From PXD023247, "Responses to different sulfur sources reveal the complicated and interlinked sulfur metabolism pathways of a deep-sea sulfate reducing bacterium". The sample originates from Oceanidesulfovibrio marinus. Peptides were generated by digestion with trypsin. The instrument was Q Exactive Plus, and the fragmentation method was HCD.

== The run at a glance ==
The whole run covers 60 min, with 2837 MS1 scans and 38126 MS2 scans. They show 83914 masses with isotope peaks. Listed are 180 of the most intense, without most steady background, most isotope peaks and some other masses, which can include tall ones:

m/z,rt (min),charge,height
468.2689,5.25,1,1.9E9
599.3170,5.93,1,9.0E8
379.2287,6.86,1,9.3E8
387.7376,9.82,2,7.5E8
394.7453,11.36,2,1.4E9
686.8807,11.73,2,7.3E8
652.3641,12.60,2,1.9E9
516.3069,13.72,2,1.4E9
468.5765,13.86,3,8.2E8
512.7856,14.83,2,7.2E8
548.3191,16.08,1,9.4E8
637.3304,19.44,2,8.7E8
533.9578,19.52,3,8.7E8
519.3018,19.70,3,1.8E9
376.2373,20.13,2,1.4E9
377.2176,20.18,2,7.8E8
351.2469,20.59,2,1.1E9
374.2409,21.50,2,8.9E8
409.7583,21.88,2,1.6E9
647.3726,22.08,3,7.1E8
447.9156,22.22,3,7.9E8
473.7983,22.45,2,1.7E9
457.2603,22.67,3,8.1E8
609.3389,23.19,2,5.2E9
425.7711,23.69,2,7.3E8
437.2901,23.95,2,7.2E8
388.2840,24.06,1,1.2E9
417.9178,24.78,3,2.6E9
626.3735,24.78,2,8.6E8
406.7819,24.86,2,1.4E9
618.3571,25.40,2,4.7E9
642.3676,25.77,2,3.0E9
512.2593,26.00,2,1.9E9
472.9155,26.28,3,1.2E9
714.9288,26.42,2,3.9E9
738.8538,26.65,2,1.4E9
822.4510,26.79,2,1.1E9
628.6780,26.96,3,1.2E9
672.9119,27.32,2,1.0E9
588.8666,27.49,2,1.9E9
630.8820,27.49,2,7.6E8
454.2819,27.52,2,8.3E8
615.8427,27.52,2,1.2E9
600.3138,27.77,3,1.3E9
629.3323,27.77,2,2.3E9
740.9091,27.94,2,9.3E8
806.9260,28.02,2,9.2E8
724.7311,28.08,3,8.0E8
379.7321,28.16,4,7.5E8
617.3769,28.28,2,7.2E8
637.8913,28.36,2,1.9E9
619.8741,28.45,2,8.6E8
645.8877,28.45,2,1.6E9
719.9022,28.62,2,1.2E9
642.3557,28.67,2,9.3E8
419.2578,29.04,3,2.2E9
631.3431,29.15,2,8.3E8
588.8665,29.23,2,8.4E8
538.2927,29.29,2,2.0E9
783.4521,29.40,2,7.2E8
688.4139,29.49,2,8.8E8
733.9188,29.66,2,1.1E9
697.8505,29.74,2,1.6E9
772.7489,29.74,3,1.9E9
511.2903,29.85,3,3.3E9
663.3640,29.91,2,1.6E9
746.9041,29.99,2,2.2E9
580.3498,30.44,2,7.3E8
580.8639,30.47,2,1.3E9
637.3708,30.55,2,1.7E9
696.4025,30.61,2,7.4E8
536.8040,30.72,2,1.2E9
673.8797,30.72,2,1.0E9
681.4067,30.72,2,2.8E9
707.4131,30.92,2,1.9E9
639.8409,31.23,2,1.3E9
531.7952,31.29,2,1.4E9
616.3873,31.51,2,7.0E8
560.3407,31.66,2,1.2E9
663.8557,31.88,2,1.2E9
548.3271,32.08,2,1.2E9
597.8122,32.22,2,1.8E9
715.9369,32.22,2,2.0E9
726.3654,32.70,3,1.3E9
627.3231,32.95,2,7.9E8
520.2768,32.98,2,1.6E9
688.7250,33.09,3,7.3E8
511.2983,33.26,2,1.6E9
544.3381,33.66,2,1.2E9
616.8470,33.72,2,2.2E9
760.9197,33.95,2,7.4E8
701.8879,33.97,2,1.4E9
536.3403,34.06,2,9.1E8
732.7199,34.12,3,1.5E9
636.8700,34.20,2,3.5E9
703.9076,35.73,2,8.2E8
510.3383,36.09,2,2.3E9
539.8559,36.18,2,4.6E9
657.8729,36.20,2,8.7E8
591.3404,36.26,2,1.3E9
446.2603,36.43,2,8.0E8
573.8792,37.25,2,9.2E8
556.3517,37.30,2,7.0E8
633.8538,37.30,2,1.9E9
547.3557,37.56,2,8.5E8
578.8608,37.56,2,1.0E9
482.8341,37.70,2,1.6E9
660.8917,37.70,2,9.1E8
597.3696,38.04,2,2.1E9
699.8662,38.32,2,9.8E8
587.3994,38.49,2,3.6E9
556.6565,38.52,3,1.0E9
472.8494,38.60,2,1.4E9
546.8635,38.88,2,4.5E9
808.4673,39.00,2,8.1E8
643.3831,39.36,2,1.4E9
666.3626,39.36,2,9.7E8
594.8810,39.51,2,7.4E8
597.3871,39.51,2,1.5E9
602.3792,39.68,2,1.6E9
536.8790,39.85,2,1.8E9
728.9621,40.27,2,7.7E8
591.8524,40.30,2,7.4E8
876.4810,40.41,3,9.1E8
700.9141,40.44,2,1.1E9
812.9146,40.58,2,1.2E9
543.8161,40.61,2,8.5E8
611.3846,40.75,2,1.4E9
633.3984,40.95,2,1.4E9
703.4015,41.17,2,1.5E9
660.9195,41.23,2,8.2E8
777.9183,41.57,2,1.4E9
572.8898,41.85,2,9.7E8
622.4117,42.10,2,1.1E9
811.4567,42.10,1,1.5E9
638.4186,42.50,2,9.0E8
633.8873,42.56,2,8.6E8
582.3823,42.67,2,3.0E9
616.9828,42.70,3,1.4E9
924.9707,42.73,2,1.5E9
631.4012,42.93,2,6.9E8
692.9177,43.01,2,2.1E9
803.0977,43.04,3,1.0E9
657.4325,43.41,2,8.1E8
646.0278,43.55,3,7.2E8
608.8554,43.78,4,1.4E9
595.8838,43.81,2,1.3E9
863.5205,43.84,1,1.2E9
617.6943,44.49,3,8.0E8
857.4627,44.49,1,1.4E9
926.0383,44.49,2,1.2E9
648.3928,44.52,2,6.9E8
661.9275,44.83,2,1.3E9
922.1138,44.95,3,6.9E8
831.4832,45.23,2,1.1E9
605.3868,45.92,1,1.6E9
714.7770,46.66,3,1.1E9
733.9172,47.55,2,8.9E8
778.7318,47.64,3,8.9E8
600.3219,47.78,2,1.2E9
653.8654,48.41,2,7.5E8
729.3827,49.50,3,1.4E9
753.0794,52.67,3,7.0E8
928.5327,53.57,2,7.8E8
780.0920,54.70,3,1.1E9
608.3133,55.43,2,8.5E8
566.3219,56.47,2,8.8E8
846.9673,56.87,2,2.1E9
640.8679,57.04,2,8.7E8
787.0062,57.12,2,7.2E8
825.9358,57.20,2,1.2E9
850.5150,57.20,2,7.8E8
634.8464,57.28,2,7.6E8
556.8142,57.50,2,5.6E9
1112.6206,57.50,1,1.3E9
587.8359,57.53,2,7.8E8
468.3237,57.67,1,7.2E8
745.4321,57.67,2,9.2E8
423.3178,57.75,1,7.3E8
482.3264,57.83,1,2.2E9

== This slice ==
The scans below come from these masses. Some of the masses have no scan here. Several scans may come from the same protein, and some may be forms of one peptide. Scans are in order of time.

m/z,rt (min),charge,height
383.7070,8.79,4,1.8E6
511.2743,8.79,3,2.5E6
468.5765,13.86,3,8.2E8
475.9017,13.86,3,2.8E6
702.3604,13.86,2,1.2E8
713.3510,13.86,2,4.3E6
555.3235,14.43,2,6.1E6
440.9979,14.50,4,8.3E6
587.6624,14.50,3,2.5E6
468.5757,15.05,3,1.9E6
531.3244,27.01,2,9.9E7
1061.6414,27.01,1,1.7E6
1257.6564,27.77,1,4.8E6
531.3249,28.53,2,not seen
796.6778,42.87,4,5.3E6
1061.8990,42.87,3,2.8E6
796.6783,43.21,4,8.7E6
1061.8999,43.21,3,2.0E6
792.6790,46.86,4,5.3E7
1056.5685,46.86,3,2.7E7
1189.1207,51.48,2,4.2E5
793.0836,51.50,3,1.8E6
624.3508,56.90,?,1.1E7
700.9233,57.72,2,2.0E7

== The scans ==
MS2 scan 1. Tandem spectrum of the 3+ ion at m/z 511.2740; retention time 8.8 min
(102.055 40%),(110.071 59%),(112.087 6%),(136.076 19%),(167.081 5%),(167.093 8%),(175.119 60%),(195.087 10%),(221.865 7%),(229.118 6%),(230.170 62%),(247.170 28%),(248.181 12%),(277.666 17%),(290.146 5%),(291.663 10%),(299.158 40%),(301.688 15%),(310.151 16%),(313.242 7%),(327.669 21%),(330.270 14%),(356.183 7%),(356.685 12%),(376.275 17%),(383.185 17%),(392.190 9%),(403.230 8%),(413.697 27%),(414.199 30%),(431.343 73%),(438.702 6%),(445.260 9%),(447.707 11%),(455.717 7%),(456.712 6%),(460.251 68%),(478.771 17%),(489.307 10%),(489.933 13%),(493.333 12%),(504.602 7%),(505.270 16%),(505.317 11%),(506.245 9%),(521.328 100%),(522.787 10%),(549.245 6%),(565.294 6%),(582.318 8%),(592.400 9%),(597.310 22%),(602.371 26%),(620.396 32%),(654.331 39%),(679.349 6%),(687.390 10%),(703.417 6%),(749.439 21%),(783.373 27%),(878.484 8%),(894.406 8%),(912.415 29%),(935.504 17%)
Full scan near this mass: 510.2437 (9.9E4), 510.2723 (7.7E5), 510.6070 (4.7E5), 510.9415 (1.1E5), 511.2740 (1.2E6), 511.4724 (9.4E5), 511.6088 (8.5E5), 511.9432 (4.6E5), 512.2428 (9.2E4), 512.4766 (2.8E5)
Assignment: K[+229.1629]YVEEGHGIDR
Confidence in the match: almost certain, 98%
Close rivals: n/a
Source protein: Tungsten ABC transporter substrate-binding protein (DQK91_04890, A0A6P1ZKL6)
Peak annotations:
b2: 521.328
y4: 460.251
tag ion: 230.170
y1: 175.119
Imm-H: 110.071
Imm-E: 102.055
y5^2: 299.158
y6: 654.331
b3: 620.396
y8: 912.415
y7: 783.373
y5: 597.310
b4: 749.439
y6^2: 327.669
Imm-Y: 136.076
b6: 935.504
y7-H2O^2: 383.185
p-H2O^3: 505.270
a1: 330.270
a2: 493.333
y8-H2O^2: 447.707
int. GH: 195.087
y7^2: 392.190
a3: 592.400
y9^2: 506.245
b5: 878.484
y8-H2O: 894.406
y3: 403.230
int. GH-CO: 167.093
b10^2: 679.349
int. VE: 229.118
b8^2: 565.294
y8^2: 456.712
Imm-R-NH3: 112.087
y2: 290.146

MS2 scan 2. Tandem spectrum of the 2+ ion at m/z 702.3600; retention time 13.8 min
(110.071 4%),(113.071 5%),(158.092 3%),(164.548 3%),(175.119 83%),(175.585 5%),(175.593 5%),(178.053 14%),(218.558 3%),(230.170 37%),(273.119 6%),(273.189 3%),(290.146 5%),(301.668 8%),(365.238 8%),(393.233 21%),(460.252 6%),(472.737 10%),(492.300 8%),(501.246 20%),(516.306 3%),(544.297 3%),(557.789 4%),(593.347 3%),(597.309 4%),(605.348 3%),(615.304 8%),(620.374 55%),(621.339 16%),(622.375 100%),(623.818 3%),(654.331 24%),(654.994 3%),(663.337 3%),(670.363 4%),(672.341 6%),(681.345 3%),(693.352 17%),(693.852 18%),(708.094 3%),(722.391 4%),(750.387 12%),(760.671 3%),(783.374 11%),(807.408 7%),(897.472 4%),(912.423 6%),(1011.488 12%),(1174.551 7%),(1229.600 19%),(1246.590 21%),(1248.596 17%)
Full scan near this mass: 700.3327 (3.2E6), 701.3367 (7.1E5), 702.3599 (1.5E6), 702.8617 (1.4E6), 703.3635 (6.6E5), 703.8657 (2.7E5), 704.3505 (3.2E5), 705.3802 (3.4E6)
Against scan 1, the neutral mass is about 128.09 Da lighter. Recurring here: that scan's y1, y2, y4, y5, y6, y7 and y8. Moved by the same mass: scan 1's b2 to 393.233 (b1 here), b3 to 492.300 (b2 here), b4 to 621.339 (b3 here), b5 to 750.387 (b4 here), b6 to 807.408 (b5 here).
Assignment: [+229.1629]-YVEEGHGIDR
Confidence in the match: almost certain, 99%
Close rivals: n/a
Source protein: Tungsten ABC transporter substrate-binding protein (DQK91_04890, A0A6P1ZKL6)
Peak annotations:
y1: 175.119
tag ion: 230.170
y6: 654.331
b1: 393.233
b7^2: 501.246
b9: 1229.600
p-NH3^2: 693.852
p-H2O^2: 693.352
b3: 621.339
y9: 1011.488
b4: 750.387
y7: 783.374
b6^2: 472.737
b2: 492.300
b9^2: 615.304
a1: 365.238
b5: 807.408
y4: 460.252
y2-NH3: 273.119
y8: 912.423
y2: 290.146
b8^2: 557.789
Imm-H: 110.071
y5: 597.309
a4: 722.391
a3: 593.347
y1-NH3: 158.092

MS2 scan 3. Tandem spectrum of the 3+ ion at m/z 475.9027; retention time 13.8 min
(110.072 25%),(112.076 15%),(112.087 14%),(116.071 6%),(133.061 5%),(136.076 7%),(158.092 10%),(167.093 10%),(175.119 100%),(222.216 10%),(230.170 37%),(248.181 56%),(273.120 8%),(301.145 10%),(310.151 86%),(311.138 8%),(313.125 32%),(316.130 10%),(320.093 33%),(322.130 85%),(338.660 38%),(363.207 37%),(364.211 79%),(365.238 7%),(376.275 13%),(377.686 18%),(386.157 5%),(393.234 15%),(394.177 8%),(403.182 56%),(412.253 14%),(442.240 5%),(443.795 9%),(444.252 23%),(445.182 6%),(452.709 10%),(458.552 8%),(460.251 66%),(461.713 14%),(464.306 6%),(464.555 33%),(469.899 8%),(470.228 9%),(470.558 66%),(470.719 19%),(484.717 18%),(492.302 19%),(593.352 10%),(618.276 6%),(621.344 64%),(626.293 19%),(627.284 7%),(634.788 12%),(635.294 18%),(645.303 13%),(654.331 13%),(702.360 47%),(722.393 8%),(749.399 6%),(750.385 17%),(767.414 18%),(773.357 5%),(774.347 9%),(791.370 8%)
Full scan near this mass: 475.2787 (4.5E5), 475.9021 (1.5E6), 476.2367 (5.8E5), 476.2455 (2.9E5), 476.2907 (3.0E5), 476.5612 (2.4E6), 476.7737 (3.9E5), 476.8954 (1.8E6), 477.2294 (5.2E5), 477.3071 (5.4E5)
Relative to scan 2, this peptide measures about 21.98 Da heavier. The peaks in common include scan 2's b1, b2, b3, b4 and y1. Shifted by that mass, divided by the ion's charge: scan 2's b9^2 to 626.293.
Assignment: [+229.1629]-YVEEGHGIDR with a sodium ion in place of a proton (+21.982 Da); the site is not settled
Confidence in the match: highly likely, 90%
Close rivals: n/a
Source protein: Tungsten ABC transporter substrate-binding protein (DQK91_04890, A0A6P1ZKL6)
Peak annotations:
y1: 175.119
y5^2: 310.151
b3: 621.344
y7^2: 403.182
y6^2: 338.660
tag ion: 230.170
Imm-H: 110.072
b2: 492.302
b9^2: 626.293
b4: 750.385
b1: 393.234
Imm-R-NH3: 112.087
y5-H2O^2: 301.145
a3: 593.352
y1-NH3: 158.092
p-NH3^3: 470.228
a4: 722.393
y7-H2O^2: 394.177
p-H2O^3: 469.899
a1: 365.238
Imm-Y: 136.076
int. HGID[+21.9819]: 445.182
a2: 464.306

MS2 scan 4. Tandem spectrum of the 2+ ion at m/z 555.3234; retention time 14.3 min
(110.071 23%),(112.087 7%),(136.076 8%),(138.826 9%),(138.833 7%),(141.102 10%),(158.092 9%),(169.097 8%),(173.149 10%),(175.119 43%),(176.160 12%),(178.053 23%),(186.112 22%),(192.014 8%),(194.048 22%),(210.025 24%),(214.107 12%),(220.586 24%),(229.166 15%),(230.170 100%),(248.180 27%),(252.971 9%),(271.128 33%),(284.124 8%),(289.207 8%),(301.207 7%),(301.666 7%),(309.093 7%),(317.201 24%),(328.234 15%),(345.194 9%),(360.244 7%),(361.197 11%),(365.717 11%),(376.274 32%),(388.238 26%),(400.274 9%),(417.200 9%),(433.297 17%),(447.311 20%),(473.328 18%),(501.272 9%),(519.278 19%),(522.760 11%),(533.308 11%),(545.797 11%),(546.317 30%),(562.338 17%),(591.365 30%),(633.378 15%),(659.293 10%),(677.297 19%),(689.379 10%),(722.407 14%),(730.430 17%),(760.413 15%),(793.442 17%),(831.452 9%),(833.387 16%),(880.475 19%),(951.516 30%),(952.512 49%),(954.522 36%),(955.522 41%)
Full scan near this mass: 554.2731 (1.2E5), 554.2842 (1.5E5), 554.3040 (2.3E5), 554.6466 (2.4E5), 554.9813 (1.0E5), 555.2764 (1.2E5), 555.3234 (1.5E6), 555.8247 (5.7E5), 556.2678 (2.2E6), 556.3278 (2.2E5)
Assignment: [+229.1629]-SAMGTGK[+229.1629]
Confidence in the match: highly likely, 95%
Close rivals: n/a
Source protein: Tungsten ABC transporter substrate-binding protein (DQK91_04890, A0A6P1ZKL6)
Peak annotations:
tag ion: 230.170
y1: 376.274
p-H2O^2: 546.317
y4: 591.365
b2: 388.238
b1: 317.201
b3: 519.278
y6: 793.442
y2: 433.297
y5: 722.407
b3-H2O: 501.272
a1: 289.207
a2: 360.244

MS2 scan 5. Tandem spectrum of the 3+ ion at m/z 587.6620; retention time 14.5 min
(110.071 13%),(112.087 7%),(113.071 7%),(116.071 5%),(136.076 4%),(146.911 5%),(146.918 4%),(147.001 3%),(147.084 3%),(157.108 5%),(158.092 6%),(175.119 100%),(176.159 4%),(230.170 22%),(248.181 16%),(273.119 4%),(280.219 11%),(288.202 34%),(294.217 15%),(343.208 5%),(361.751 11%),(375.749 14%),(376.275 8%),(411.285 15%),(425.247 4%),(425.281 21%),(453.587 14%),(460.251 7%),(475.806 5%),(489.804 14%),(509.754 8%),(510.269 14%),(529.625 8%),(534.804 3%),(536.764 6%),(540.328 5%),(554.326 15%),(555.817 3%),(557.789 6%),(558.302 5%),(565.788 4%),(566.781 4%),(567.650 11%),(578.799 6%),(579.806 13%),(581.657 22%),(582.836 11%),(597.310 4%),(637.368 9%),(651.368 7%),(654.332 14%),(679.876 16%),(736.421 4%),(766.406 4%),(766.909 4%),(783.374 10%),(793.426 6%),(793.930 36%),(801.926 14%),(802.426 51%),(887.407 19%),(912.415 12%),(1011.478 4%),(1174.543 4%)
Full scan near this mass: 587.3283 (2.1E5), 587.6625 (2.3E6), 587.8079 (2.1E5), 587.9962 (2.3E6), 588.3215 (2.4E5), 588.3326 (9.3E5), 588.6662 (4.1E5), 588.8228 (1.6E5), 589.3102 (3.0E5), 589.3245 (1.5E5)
Compared with scan 1, this peptide measures about 229.16 Da heavier. Shared peaks include that scan's y1, y4, y5, y6, y7 and y8. Moved by the same mass, divided by the ion's charge: scan 1's b8^2 to 679.876, b10^2 to 793.930.
Assignment: [+229.1629]-K[+229.1629]YVEEGHGIDR
Confidence in the match: almost certain, 99%
Close rivals: n/a
Source protein: Tungsten ABC transporter substrate-binding protein (DQK91_04890, A0A6P1ZKL6)
Peak annotations:
y1: 175.119
b10^2: 793.930
p-H2O^3: 581.657
tag ion: 230.170
b3^2: 425.281
b8^2: 679.876
b1^2: 294.217
b5^2: 554.326
b4^2: 489.804
b2^2: 375.749
y6: 654.332
Imm-H: 110.071
y8: 912.415
b6^2: 582.836
y7: 783.374
b7^2: 651.368
y4: 460.251
Imm-R-NH3: 112.087
y1-NH3: 158.092
y1-H2O: 157.108
y5: 597.310
b9^2: 736.421
y9: 1011.478
y2-NH3: 273.119
y10: 1174.543
Imm-Y: 136.076

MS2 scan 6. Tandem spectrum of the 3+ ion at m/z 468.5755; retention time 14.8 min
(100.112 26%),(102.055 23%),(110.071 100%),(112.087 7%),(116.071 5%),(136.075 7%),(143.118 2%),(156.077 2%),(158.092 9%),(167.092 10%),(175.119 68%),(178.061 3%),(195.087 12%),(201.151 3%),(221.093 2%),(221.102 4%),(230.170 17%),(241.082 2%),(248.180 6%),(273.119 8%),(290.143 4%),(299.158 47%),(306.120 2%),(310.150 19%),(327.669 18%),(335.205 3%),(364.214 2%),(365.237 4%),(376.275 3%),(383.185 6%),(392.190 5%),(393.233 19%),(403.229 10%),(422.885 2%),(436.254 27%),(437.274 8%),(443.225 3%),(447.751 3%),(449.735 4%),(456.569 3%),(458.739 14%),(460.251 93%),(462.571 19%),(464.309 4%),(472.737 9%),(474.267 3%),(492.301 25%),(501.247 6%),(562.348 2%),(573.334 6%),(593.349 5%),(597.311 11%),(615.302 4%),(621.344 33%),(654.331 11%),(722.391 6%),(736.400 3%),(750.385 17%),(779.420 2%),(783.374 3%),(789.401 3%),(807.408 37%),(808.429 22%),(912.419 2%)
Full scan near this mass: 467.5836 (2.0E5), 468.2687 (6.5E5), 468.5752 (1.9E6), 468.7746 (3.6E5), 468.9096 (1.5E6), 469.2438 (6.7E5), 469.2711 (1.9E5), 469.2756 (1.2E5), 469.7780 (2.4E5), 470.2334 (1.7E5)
The same neutral mass as scan 2, in a different charge state. Recurring here: scan 2's b9^2, y1, y2, y4, y5, y6, y7 and y8.
Assignment: [+229.1629]-YVEEGHGIDR
Confidence in the match: almost certain, 99%
Close rivals: n/a
Source protein: Tungsten ABC transporter substrate-binding protein (DQK91_04890, A0A6P1ZKL6)
Peak annotations:
Imm-H: 110.071
y4: 460.251
y1: 175.119
y5^2: 299.158
b5: 807.408
b3: 621.344
b2: 492.301
Imm-E: 102.055
b1: 393.233
p-H2O^3: 462.571
y6^2: 327.669
b4: 750.385
tag ion: 230.170
int. GH: 195.087
y6: 654.331
y5: 597.311
y3: 403.229
int. GH-CO: 167.092
y1-NH3: 158.092
b6^2: 472.737
y2-NH3: 273.119
Imm-R-NH3: 112.087
Imm-Y: 136.075
b7^2: 501.247
y7-H2O^2: 383.185
a4: 722.391
y7^2: 392.190
a3: 593.349
b9^2: 615.302
a1: 365.237
y2: 290.143
a2: 464.309
y4-NH3: 443.225
b5-H2O: 789.401
y7: 783.374
y8: 912.419

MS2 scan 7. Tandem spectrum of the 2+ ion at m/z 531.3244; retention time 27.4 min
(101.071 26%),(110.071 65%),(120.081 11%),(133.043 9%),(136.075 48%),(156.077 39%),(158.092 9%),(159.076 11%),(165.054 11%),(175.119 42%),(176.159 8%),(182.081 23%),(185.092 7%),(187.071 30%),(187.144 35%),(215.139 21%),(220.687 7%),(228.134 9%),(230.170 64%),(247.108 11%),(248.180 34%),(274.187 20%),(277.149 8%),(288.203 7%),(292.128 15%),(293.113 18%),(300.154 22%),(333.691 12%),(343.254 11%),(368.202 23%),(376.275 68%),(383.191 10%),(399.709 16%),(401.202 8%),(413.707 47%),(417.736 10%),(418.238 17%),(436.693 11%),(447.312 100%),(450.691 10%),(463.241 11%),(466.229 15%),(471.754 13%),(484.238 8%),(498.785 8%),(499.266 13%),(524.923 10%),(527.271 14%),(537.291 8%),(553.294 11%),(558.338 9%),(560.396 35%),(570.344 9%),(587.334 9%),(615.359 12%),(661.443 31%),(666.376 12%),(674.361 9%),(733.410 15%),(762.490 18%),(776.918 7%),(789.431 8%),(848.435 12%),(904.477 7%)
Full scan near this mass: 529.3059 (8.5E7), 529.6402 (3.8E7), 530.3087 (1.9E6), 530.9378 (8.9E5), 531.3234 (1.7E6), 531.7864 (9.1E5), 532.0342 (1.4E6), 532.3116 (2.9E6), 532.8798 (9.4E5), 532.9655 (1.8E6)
Assignment: DALTTIAK[+229.1629]
Confidence in the match: almost certain, 99%
Close rivals: n/a
Source protein: Tungsten ABC transporter substrate-binding protein (DQK91_04890, A0A6P1ZKL6)
Peak annotations:
y2: 447.312
y1: 376.275
tag ion: 230.170
y3: 560.396
y4: 661.443
b2: 187.071
b3: 300.154
y5: 762.490
a2: 159.076
b4-H2O: 383.191
b5-H2O: 484.238
b4: 401.202

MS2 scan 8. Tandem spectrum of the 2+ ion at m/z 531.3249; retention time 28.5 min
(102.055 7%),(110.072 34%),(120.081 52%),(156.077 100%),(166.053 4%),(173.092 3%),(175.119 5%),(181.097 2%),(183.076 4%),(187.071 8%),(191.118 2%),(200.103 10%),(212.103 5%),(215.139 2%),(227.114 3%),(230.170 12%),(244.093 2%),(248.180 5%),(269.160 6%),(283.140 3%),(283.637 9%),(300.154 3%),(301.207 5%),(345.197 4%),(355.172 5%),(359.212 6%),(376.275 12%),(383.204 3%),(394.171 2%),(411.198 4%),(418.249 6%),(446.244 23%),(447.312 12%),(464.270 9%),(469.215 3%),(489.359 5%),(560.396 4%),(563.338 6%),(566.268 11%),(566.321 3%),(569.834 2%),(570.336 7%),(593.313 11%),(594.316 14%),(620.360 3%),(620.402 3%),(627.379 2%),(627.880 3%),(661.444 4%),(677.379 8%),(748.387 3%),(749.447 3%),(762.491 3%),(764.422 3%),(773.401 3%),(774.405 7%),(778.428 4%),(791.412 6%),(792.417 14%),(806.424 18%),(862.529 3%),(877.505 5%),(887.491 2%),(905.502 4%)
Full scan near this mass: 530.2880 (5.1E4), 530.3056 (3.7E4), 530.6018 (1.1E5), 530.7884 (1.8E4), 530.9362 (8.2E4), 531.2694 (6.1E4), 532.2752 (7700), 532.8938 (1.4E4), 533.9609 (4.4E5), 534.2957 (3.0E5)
Same precursor as scan 7. Shared peaks include that scan's b2, b3, y1, y2, y3, y4 and y5.
Assignment: DALTTIAK[+229.1629]
Confidence in the match: highly likely, 85%
Close rivals: something else (less likely, 15%)
Source protein: Tungsten ABC transporter substrate-binding protein (DQK91_04890, A0A6P1ZKL6)
Peak annotations:
tag ion: 230.170
y1: 376.275
y2: 447.312
b2: 187.071
y3: 560.396
y4: 661.444
y5: 762.491
b3: 300.154

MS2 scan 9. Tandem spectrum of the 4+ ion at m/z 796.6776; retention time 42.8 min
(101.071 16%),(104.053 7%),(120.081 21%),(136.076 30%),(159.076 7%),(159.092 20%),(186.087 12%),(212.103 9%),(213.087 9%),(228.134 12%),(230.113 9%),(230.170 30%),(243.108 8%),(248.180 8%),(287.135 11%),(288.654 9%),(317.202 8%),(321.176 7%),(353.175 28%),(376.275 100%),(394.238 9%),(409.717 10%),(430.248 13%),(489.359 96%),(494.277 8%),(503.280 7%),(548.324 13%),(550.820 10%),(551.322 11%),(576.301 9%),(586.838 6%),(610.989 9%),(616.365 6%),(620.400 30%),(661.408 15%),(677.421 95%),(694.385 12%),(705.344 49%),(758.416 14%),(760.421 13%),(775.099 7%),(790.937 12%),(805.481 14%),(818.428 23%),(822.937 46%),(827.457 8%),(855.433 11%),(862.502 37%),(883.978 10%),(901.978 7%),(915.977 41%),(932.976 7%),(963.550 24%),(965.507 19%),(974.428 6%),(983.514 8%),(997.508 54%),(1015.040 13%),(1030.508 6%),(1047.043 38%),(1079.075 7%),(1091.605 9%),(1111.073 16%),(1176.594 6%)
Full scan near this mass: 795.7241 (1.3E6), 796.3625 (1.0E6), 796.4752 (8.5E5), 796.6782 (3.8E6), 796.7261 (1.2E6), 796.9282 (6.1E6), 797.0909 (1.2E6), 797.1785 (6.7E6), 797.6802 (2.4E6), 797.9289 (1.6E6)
Assignment: [+229.1629]-AAGM[+15.9949]ELPDK[+229.1629]QEWYVQTGQGMLK[+229.1629]
Confidence in the match: almost certain, 99%
Close rivals: n/a
Source protein: Tungsten ABC transporter substrate-binding protein (DQK91_04890, A0A6P1ZKL6)
Peak annotations:
y1: 376.275
y2: 489.359
y4: 677.421
b13^2: 997.508
b5: 705.344
b11^2: 822.937
b12^2: 915.977
b14^2: 1047.043
y6: 862.502
tag ion: 230.170
Imm-Y: 136.076
y3: 620.400
y7: 963.550
b6: 818.428
Imm-W: 159.092
b15^2: 1111.073
Imm-Q: 101.071
y5: 805.481
b10^2: 758.416
int. GQ: 186.087
int. VQ: 228.134
b9^2: 694.385
int. QTG: 287.135
y8: 1091.605
int. QT-H2O: 212.103
int. QT: 230.113
b4: 576.301
int. PD: 213.087
int. GQG: 243.108
Imm-M: 104.053
int. TG: 159.076
b8: 1030.508
y9-H2O^2: 586.838

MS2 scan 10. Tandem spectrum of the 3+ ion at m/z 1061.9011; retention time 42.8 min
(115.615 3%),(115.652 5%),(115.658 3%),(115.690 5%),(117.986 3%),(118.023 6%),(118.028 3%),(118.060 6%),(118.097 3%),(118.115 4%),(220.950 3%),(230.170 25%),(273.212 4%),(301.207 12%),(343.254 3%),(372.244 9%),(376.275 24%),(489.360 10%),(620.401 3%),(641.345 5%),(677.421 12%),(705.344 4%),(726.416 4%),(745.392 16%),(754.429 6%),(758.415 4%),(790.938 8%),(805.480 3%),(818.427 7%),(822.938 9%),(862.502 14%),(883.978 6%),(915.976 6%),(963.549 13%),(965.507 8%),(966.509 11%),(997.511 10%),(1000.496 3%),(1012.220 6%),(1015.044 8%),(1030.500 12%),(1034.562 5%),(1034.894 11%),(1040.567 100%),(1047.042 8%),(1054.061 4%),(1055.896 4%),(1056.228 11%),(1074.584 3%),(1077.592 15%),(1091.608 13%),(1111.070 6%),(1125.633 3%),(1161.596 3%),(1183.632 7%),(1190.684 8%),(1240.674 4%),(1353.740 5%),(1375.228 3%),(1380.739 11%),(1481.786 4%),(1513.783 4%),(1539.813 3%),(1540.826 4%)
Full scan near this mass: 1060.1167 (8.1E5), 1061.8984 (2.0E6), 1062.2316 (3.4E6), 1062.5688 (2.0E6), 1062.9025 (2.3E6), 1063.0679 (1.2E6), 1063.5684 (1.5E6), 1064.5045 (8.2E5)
Same neutral mass as scan 9, in a different charge state and at about the same time. Shared peaks include scan 9's y1, y2, y3, y4, y5, y6, y7 and y8.
Assignment: [+229.1629]-AAGM[+15.9949]ELPDK[+229.1629]QEWYVQTGQGMLK[+229.1629]
Confidence in the match: almost certain, 99%
Close rivals: n/a
Source protein: Tungsten ABC transporter substrate-binding protein (DQK91_04890, A0A6P1ZKL6)
Peak annotations:
p-CH4SO^3: 1040.567
tag ion: 230.170
y1: 376.275
y14^2: 1077.592
y6: 862.502
y8: 1091.608
y7: 963.549
b8: 1030.500
b1: 301.207
y4: 677.421
p-NH3^3: 1056.228
b8-CH4SO: 966.509
y2: 489.360
b13^2: 997.511
b11^2: 822.938
b2: 372.244
b14^2: 1047.042
y9: 1190.684
b6: 818.427
y16^2: 1183.632
b12^2: 915.976
b15^2: 1111.070
b6-CH4SO: 754.429
y10: 1353.740
b5-CH4SO: 641.345
y11 M+1: 1540.826
a1: 273.212
b5: 705.344
p-H2O^3: 1055.896
b10^2: 758.415
y5: 805.480
y8-NH3: 1074.584
b16^2: 1161.596
y11: 1539.813
y3: 620.401

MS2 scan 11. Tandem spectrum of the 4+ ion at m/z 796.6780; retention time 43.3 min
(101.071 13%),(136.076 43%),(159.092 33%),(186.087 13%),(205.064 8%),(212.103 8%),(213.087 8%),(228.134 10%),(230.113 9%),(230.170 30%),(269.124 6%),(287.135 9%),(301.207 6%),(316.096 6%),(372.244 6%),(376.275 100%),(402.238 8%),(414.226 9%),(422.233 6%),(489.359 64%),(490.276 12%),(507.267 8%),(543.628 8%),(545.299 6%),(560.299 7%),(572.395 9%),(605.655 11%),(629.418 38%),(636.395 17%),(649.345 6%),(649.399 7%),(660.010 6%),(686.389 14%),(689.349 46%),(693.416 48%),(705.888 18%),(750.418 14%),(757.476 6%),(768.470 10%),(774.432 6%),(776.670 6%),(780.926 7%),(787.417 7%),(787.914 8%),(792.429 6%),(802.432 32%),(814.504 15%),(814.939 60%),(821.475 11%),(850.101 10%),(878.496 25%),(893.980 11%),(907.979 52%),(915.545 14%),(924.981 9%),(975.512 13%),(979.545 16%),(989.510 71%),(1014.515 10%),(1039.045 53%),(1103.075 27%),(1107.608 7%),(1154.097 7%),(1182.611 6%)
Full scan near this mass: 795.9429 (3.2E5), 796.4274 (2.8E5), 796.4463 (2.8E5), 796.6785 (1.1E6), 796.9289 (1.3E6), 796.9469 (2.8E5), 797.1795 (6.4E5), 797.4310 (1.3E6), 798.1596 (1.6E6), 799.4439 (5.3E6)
The same neutral mass as scan 10, in a different charge state and at about the same time. A modification may sit on another residue here, which would move the fragments between the two sites. Shared peaks include that scan's b1, b2, y1 and y2.
Assignment: [+229.1629]-AAGMELPDK[+229.1629]QEWYVQTGQGM[+15.9949]LK[+229.1629]
Confidence in the match: almost certain, 99%
Close rivals: n/a
Source protein: Tungsten ABC transporter substrate-binding protein (DQK91_04890, A0A6P1ZKL6)
Peak annotations:
y1: 376.275
b13^2: 989.510
y2: 489.359
b11^2: 814.939
b14^2: 1039.045
b12^2: 907.979
y4: 693.416
b5: 689.349
Imm-Y: 136.076
y4-CH4SO: 629.418
Imm-W: 159.092
b6: 802.432
tag ion: 230.170
b15^2: 1103.075
y6: 878.496
y3: 636.395
y7: 979.545
y7-CH4SO: 915.545
b10^2: 750.418
b9^2: 686.389
Imm-Q: 101.071
int. GQ: 186.087
y7^2: 490.276
y5: 821.475
b8: 1014.515
int. VQ: 228.134
int. QTG: 287.135
y3-CH4SO: 572.395
int. QT: 230.113
int. GM[+15.9949]: 205.064
int. QT-H2O: 212.103
int. PD: 213.087
y8: 1107.608
b2: 372.244
a6: 774.432
y8-H2O^2: 545.299
y5-CH4SO: 757.476
b1: 301.207
int. QTG-H2O: 269.124

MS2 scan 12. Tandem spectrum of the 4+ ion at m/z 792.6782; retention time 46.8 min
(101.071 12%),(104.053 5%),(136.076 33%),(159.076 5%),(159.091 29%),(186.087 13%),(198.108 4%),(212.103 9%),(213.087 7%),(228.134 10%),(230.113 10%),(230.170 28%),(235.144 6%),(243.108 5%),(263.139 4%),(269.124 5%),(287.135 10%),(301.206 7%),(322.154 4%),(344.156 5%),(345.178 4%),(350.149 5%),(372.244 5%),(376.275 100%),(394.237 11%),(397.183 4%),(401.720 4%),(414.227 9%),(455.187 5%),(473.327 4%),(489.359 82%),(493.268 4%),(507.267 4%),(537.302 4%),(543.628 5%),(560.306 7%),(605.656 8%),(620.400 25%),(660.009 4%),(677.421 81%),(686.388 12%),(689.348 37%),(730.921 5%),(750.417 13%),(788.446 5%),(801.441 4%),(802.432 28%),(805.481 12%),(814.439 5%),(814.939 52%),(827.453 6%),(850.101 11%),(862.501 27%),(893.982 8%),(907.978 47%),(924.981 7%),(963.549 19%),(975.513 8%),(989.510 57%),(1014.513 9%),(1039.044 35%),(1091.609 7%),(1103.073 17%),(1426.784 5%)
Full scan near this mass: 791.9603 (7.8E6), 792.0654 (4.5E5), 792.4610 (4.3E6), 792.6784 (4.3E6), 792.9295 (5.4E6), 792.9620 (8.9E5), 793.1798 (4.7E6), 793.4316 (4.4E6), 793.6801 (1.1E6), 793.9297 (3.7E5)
Relative to scan 9, this peptide measures about 16.00 Da lighter. Recurring here: scan 9's y1, y2, y3, y4, y5, y6, y7 and y8. Moved by the same mass, divided by the ion's charge: that scan's b4 to 560.306, b5 to 689.348, b6 to 802.432, b8 to 1014.513, b9^2 to 686.388.
Assignment: [+229.1629]-AAGMELPDK[+229.1629]QEWYVQTGQGMLK[+229.1629]
Confidence in the match: almost certain, 99%
Close rivals: n/a
Source protein: Tungsten ABC transporter substrate-binding protein (DQK91_04890, A0A6P1ZKL6)
Peak annotations:
y1: 376.275
y2: 489.359
y4: 677.421
b13^2: 989.510
b11^2: 814.939
b12^2: 907.978
b5: 689.348
b14^2: 1039.044
Imm-Y: 136.076
Imm-W: 159.091
tag ion: 230.170
b6: 802.432
y6: 862.501
y3: 620.400
y7: 963.549
b15^2: 1103.073
int. GQ: 186.087
b10^2: 750.417
y5: 805.481
Imm-Q: 101.071
b9^2: 686.388
int. VQ: 228.134
int. QTG: 287.135
int. QT: 230.113
b8: 1014.513
int. QT-H2O: 212.103
int. PD: 213.087
y8: 1091.609
b1: 301.206
b4: 560.306
int. YV-CO: 235.144
int. TG: 159.076
int. TGQG: 344.156
int. GQG: 243.108
y5-NH3: 788.446
Imm-M: 104.053
b2: 372.244
int. WY: 350.149
int. QTG-H2O: 269.124
y8-H2O^2: 537.302
int. K[+229.1629]QEW: 801.441
int. YV: 263.139
int. WY-CO: 322.154

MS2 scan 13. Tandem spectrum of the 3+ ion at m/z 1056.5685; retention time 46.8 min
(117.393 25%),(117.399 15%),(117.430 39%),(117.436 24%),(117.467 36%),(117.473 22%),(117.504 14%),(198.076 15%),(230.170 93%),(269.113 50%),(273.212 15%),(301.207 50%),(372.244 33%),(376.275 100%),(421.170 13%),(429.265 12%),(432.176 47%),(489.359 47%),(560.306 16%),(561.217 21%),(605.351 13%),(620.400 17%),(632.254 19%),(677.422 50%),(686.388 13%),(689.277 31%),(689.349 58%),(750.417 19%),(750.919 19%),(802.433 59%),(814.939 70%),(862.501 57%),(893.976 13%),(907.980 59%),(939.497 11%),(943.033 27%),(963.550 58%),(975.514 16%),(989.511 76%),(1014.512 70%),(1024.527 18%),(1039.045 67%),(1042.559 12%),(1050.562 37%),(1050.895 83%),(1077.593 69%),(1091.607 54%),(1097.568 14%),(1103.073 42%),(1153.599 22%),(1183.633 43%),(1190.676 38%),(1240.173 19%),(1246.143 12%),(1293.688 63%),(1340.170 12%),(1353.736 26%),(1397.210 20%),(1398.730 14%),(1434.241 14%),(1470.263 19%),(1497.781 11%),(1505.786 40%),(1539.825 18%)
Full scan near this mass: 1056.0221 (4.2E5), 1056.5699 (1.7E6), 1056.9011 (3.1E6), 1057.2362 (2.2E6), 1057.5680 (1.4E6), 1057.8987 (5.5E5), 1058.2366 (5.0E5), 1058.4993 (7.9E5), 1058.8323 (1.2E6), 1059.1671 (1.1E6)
The same neutral mass as scan 12, at another charge and at about the same time. The peaks in common include scan 12's b15^2, y1, y2, y3, y4, y6, y7 and y8.
Assignment: [+229.1629]-AAGMELPDK[+229.1629]QEWYVQTGQGMLK[+229.1629]
Confidence in the match: almost certain, 99%
Close rivals: n/a
Source protein: Tungsten ABC transporter substrate-binding protein (DQK91_04890, A0A6P1ZKL6)
Peak annotations:
y1: 376.275
tag ion: 230.170
p-NH3^3: 1050.895
b13^2: 989.511
b11^2: 814.939
b8: 1014.512
y14^2: 1077.593
b14^2: 1039.045
b6: 802.433
b12^2: 907.980
y7: 963.550
b5: 689.349
y6: 862.501
y8: 1091.607
b1: 301.207
y4: 677.422
y2: 489.359
y16^2: 1183.633
b15^2: 1103.073
y9: 1190.676
p-H2O^3: 1050.562
b2: 372.244
y10: 1353.736
b16^2: 1153.599
b10^2 M+1: 750.919
y17^2: 1240.173
b10^2: 750.417
y11: 1539.825
y3: 620.400
b4: 560.306
a1: 273.212
y21^2: 1434.241
y20^2: 1398.730
b9^2: 686.388
b3: 429.265
b20^2: 1340.170
b18^2: 1246.143

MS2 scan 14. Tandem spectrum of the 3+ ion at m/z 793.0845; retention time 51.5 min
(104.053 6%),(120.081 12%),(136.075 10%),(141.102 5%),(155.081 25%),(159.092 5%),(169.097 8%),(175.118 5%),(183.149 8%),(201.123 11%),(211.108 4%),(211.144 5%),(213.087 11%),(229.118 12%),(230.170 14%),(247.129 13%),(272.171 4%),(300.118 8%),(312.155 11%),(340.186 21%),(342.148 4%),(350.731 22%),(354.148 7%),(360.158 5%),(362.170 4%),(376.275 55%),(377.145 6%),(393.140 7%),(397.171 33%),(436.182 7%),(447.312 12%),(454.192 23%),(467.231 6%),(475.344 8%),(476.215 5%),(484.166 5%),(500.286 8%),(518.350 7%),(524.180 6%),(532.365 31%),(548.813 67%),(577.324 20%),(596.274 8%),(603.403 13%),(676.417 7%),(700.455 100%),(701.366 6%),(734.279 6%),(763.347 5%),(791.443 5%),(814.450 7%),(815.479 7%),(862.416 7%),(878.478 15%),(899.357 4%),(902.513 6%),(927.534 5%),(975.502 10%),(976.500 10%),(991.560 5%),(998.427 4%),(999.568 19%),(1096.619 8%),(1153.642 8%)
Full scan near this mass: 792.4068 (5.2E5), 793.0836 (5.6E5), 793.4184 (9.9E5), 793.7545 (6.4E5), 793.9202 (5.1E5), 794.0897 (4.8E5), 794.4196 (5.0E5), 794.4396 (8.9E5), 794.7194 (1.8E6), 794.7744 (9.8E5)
Assignment: EVMYNDFVIIGPPSDPAGVK[+229.1629]
Confidence in the match: almost certain, 99%
Close rivals: n/a
Source protein: Tungsten ABC transporter substrate-binding protein (DQK91_04890, A0A6P1ZKL6)
Peak annotations:
y5: 700.455
y9^2: 548.813
y1: 376.275
int. PPSD: 397.171
y3: 532.365
int. GP: 155.081
y5^2: 350.731
y10^2: 577.324
y8: 999.568
tag ion: 230.170
y4: 603.403
Imm-F: 120.081
b2: 229.118
int. DP: 213.087
a2: 201.123
Imm-Y: 136.075
y2: 475.344
y9: 1096.619
int. PSD: 300.118
y10: 1153.642
y8^2: 500.286
int. PA: 169.097
y6: 815.479
int. YND: 393.140
int. NDF: 377.145
b6-H2O: 734.279
int. MYND: 524.180
y7: 902.513
Imm-M: 104.053
int. PA-CO: 141.102
int. NDFV: 476.215
b3: 360.158
b7: 899.357
b8: 998.427
b3-H2O: 342.148
int. DFV: 362.170
b2-H2O: 211.108

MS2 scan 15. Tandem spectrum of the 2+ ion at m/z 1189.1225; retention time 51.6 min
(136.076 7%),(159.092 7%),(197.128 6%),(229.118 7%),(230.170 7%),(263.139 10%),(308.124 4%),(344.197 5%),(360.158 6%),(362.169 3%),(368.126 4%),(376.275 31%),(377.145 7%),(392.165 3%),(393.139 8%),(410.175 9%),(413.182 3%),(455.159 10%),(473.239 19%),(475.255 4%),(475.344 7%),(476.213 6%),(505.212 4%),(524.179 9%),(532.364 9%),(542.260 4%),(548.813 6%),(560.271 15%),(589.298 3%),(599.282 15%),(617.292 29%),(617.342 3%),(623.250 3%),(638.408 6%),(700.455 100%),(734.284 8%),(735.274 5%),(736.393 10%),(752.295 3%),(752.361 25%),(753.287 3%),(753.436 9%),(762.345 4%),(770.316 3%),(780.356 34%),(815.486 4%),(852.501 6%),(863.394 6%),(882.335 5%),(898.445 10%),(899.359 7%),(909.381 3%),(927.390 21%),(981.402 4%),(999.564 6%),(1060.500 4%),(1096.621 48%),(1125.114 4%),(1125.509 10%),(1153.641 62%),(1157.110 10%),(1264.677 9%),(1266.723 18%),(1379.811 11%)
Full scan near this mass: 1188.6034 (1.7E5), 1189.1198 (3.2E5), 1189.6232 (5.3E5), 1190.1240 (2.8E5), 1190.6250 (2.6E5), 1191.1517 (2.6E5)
The same neutral mass as scan 14, in a different charge state and at about the same time. Recurring here: that scan's y1, y2, y3, y5, y6, y8, y9 and y10.
Assignment: EVMYNDFVIIGPPSDPAGVK[+229.1629]
Confidence in the match: almost certain, 99%
Close rivals: n/a
Source protein: Tungsten ABC transporter substrate-binding protein (DQK91_04890, A0A6P1ZKL6)
Peak annotations:
y5: 700.455
y10: 1153.641
y9: 1096.621
y1: 376.275
y11: 1266.723
y12: 1379.811
y3: 532.364
int. MYND: 524.179
b6-H2O: 734.284
int. YND: 393.139
b2: 229.118
tag ion: 230.170
b7: 899.359
int. NDF: 377.145
Imm-Y: 136.076
y2: 475.344
int. NDFV: 476.213
b3: 360.158
y8: 999.564
b7-NH3: 882.335
b4-H2O: 505.212
b8-NH3: 981.402
y6: 815.486
int. DFVI: 475.255
int. DFV: 362.169
b6: 752.295

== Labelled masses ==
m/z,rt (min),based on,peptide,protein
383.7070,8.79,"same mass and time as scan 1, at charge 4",K[+229.1629]YVEEGHGIDR,Tungsten ABC transporter substrate-binding protein (A0A6P1ZKL6)
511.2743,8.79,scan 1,K[+229.1629]YVEEGHGIDR,Tungsten ABC transporter substrate-binding protein (A0A6P1ZKL6)
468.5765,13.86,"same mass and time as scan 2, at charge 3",[+229.1629]-YVEEGHGIDR,Tungsten ABC transporter substrate-binding protein (A0A6P1ZKL6)
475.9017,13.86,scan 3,"[+229.1629]-YVEEGHGIDR, carrying a sodium ion in place of a proton (+21.982 Da) at an undetermined site",Tungsten ABC transporter substrate-binding protein (A0A6P1ZKL6)
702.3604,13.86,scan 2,[+229.1629]-YVEEGHGIDR,Tungsten ABC transporter substrate-binding protein (A0A6P1ZKL6)
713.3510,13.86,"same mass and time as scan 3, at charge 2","[+229.1629]-YVEEGHGIDR plus a sodium ion in place of a proton (+21.982 Da), site not determined",Tungsten ABC transporter substrate-binding protein (A0A6P1ZKL6)
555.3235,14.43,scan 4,[+229.1629]-SAMGTGK[+229.1629],Tungsten ABC transporter substrate-binding protein (A0A6P1ZKL6)
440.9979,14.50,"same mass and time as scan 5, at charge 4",[+229.1629]-K[+229.1629]YVEEGHGIDR,Tungsten ABC transporter substrate-binding protein (A0A6P1ZKL6)
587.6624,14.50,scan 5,[+229.1629]-K[+229.1629]YVEEGHGIDR,Tungsten ABC transporter substrate-binding protein (A0A6P1ZKL6)
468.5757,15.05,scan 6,[+229.1629]-YVEEGHGIDR,Tungsten ABC transporter substrate-binding protein (A0A6P1ZKL6)
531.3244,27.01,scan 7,DALTTIAK[+229.1629],Tungsten ABC transporter substrate-binding protein (A0A6P1ZKL6)
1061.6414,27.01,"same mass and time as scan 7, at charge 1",DALTTIAK[+229.1629],Tungsten ABC transporter substrate-binding protein (A0A6P1ZKL6)
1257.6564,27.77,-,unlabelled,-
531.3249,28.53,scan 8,DALTTIAK[+229.1629],Tungsten ABC transporter substrate-binding protein (A0A6P1ZKL6)
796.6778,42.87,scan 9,[+229.1629]-AAGM[+15.9949]ELPDK[+229.1629]QEWYVQTGQGMLK[+229.1629],Tungsten ABC transporter substrate-binding protein (A0A6P1ZKL6)
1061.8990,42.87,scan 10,[+229.1629]-AAGM[+15.9949]ELPDK[+229.1629]QEWYVQTGQGMLK[+229.1629],Tungsten ABC transporter substrate-binding protein (A0A6P1ZKL6)
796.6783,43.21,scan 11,[+229.1629]-AAGMELPDK[+229.1629]QEWYVQTGQGM[+15.9949]LK[+229.1629],Tungsten ABC transporter substrate-binding protein (A0A6P1ZKL6)
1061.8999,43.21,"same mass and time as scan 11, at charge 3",[+229.1629]-AAGMELPDK[+229.1629]QEWYVQTGQGM[+15.9949]LK[+229.1629],Tungsten ABC transporter substrate-binding protein (A0A6P1ZKL6)
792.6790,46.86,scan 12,[+229.1629]-AAGMELPDK[+229.1629]QEWYVQTGQGMLK[+229.1629],Tungsten ABC transporter substrate-binding protein (A0A6P1ZKL6)
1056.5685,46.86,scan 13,[+229.1629]-AAGMELPDK[+229.1629]QEWYVQTGQGMLK[+229.1629],Tungsten ABC transporter substrate-binding protein (A0A6P1ZKL6)
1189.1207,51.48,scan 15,EVMYNDFVIIGPPSDPAGVK[+229.1629],Tungsten ABC transporter substrate-binding protein (A0A6P1ZKL6)
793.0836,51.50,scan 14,EVMYNDFVIIGPPSDPAGVK[+229.1629],Tungsten ABC transporter substrate-binding protein (A0A6P1ZKL6)
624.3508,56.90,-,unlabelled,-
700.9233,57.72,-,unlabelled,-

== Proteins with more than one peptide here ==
- Scans 1, 2, 3, 4, 5, 6, 7, 8, 9, 10, 11, 12, 13, 14 and 15: 6 peptides of Tungsten ABC transporter substrate-binding protein (DQK91_04890, A0A6P1ZKL6). These scans cover residues 60-66, 89-99, 101-120, 126-133 and 157-178 of its 274 residues.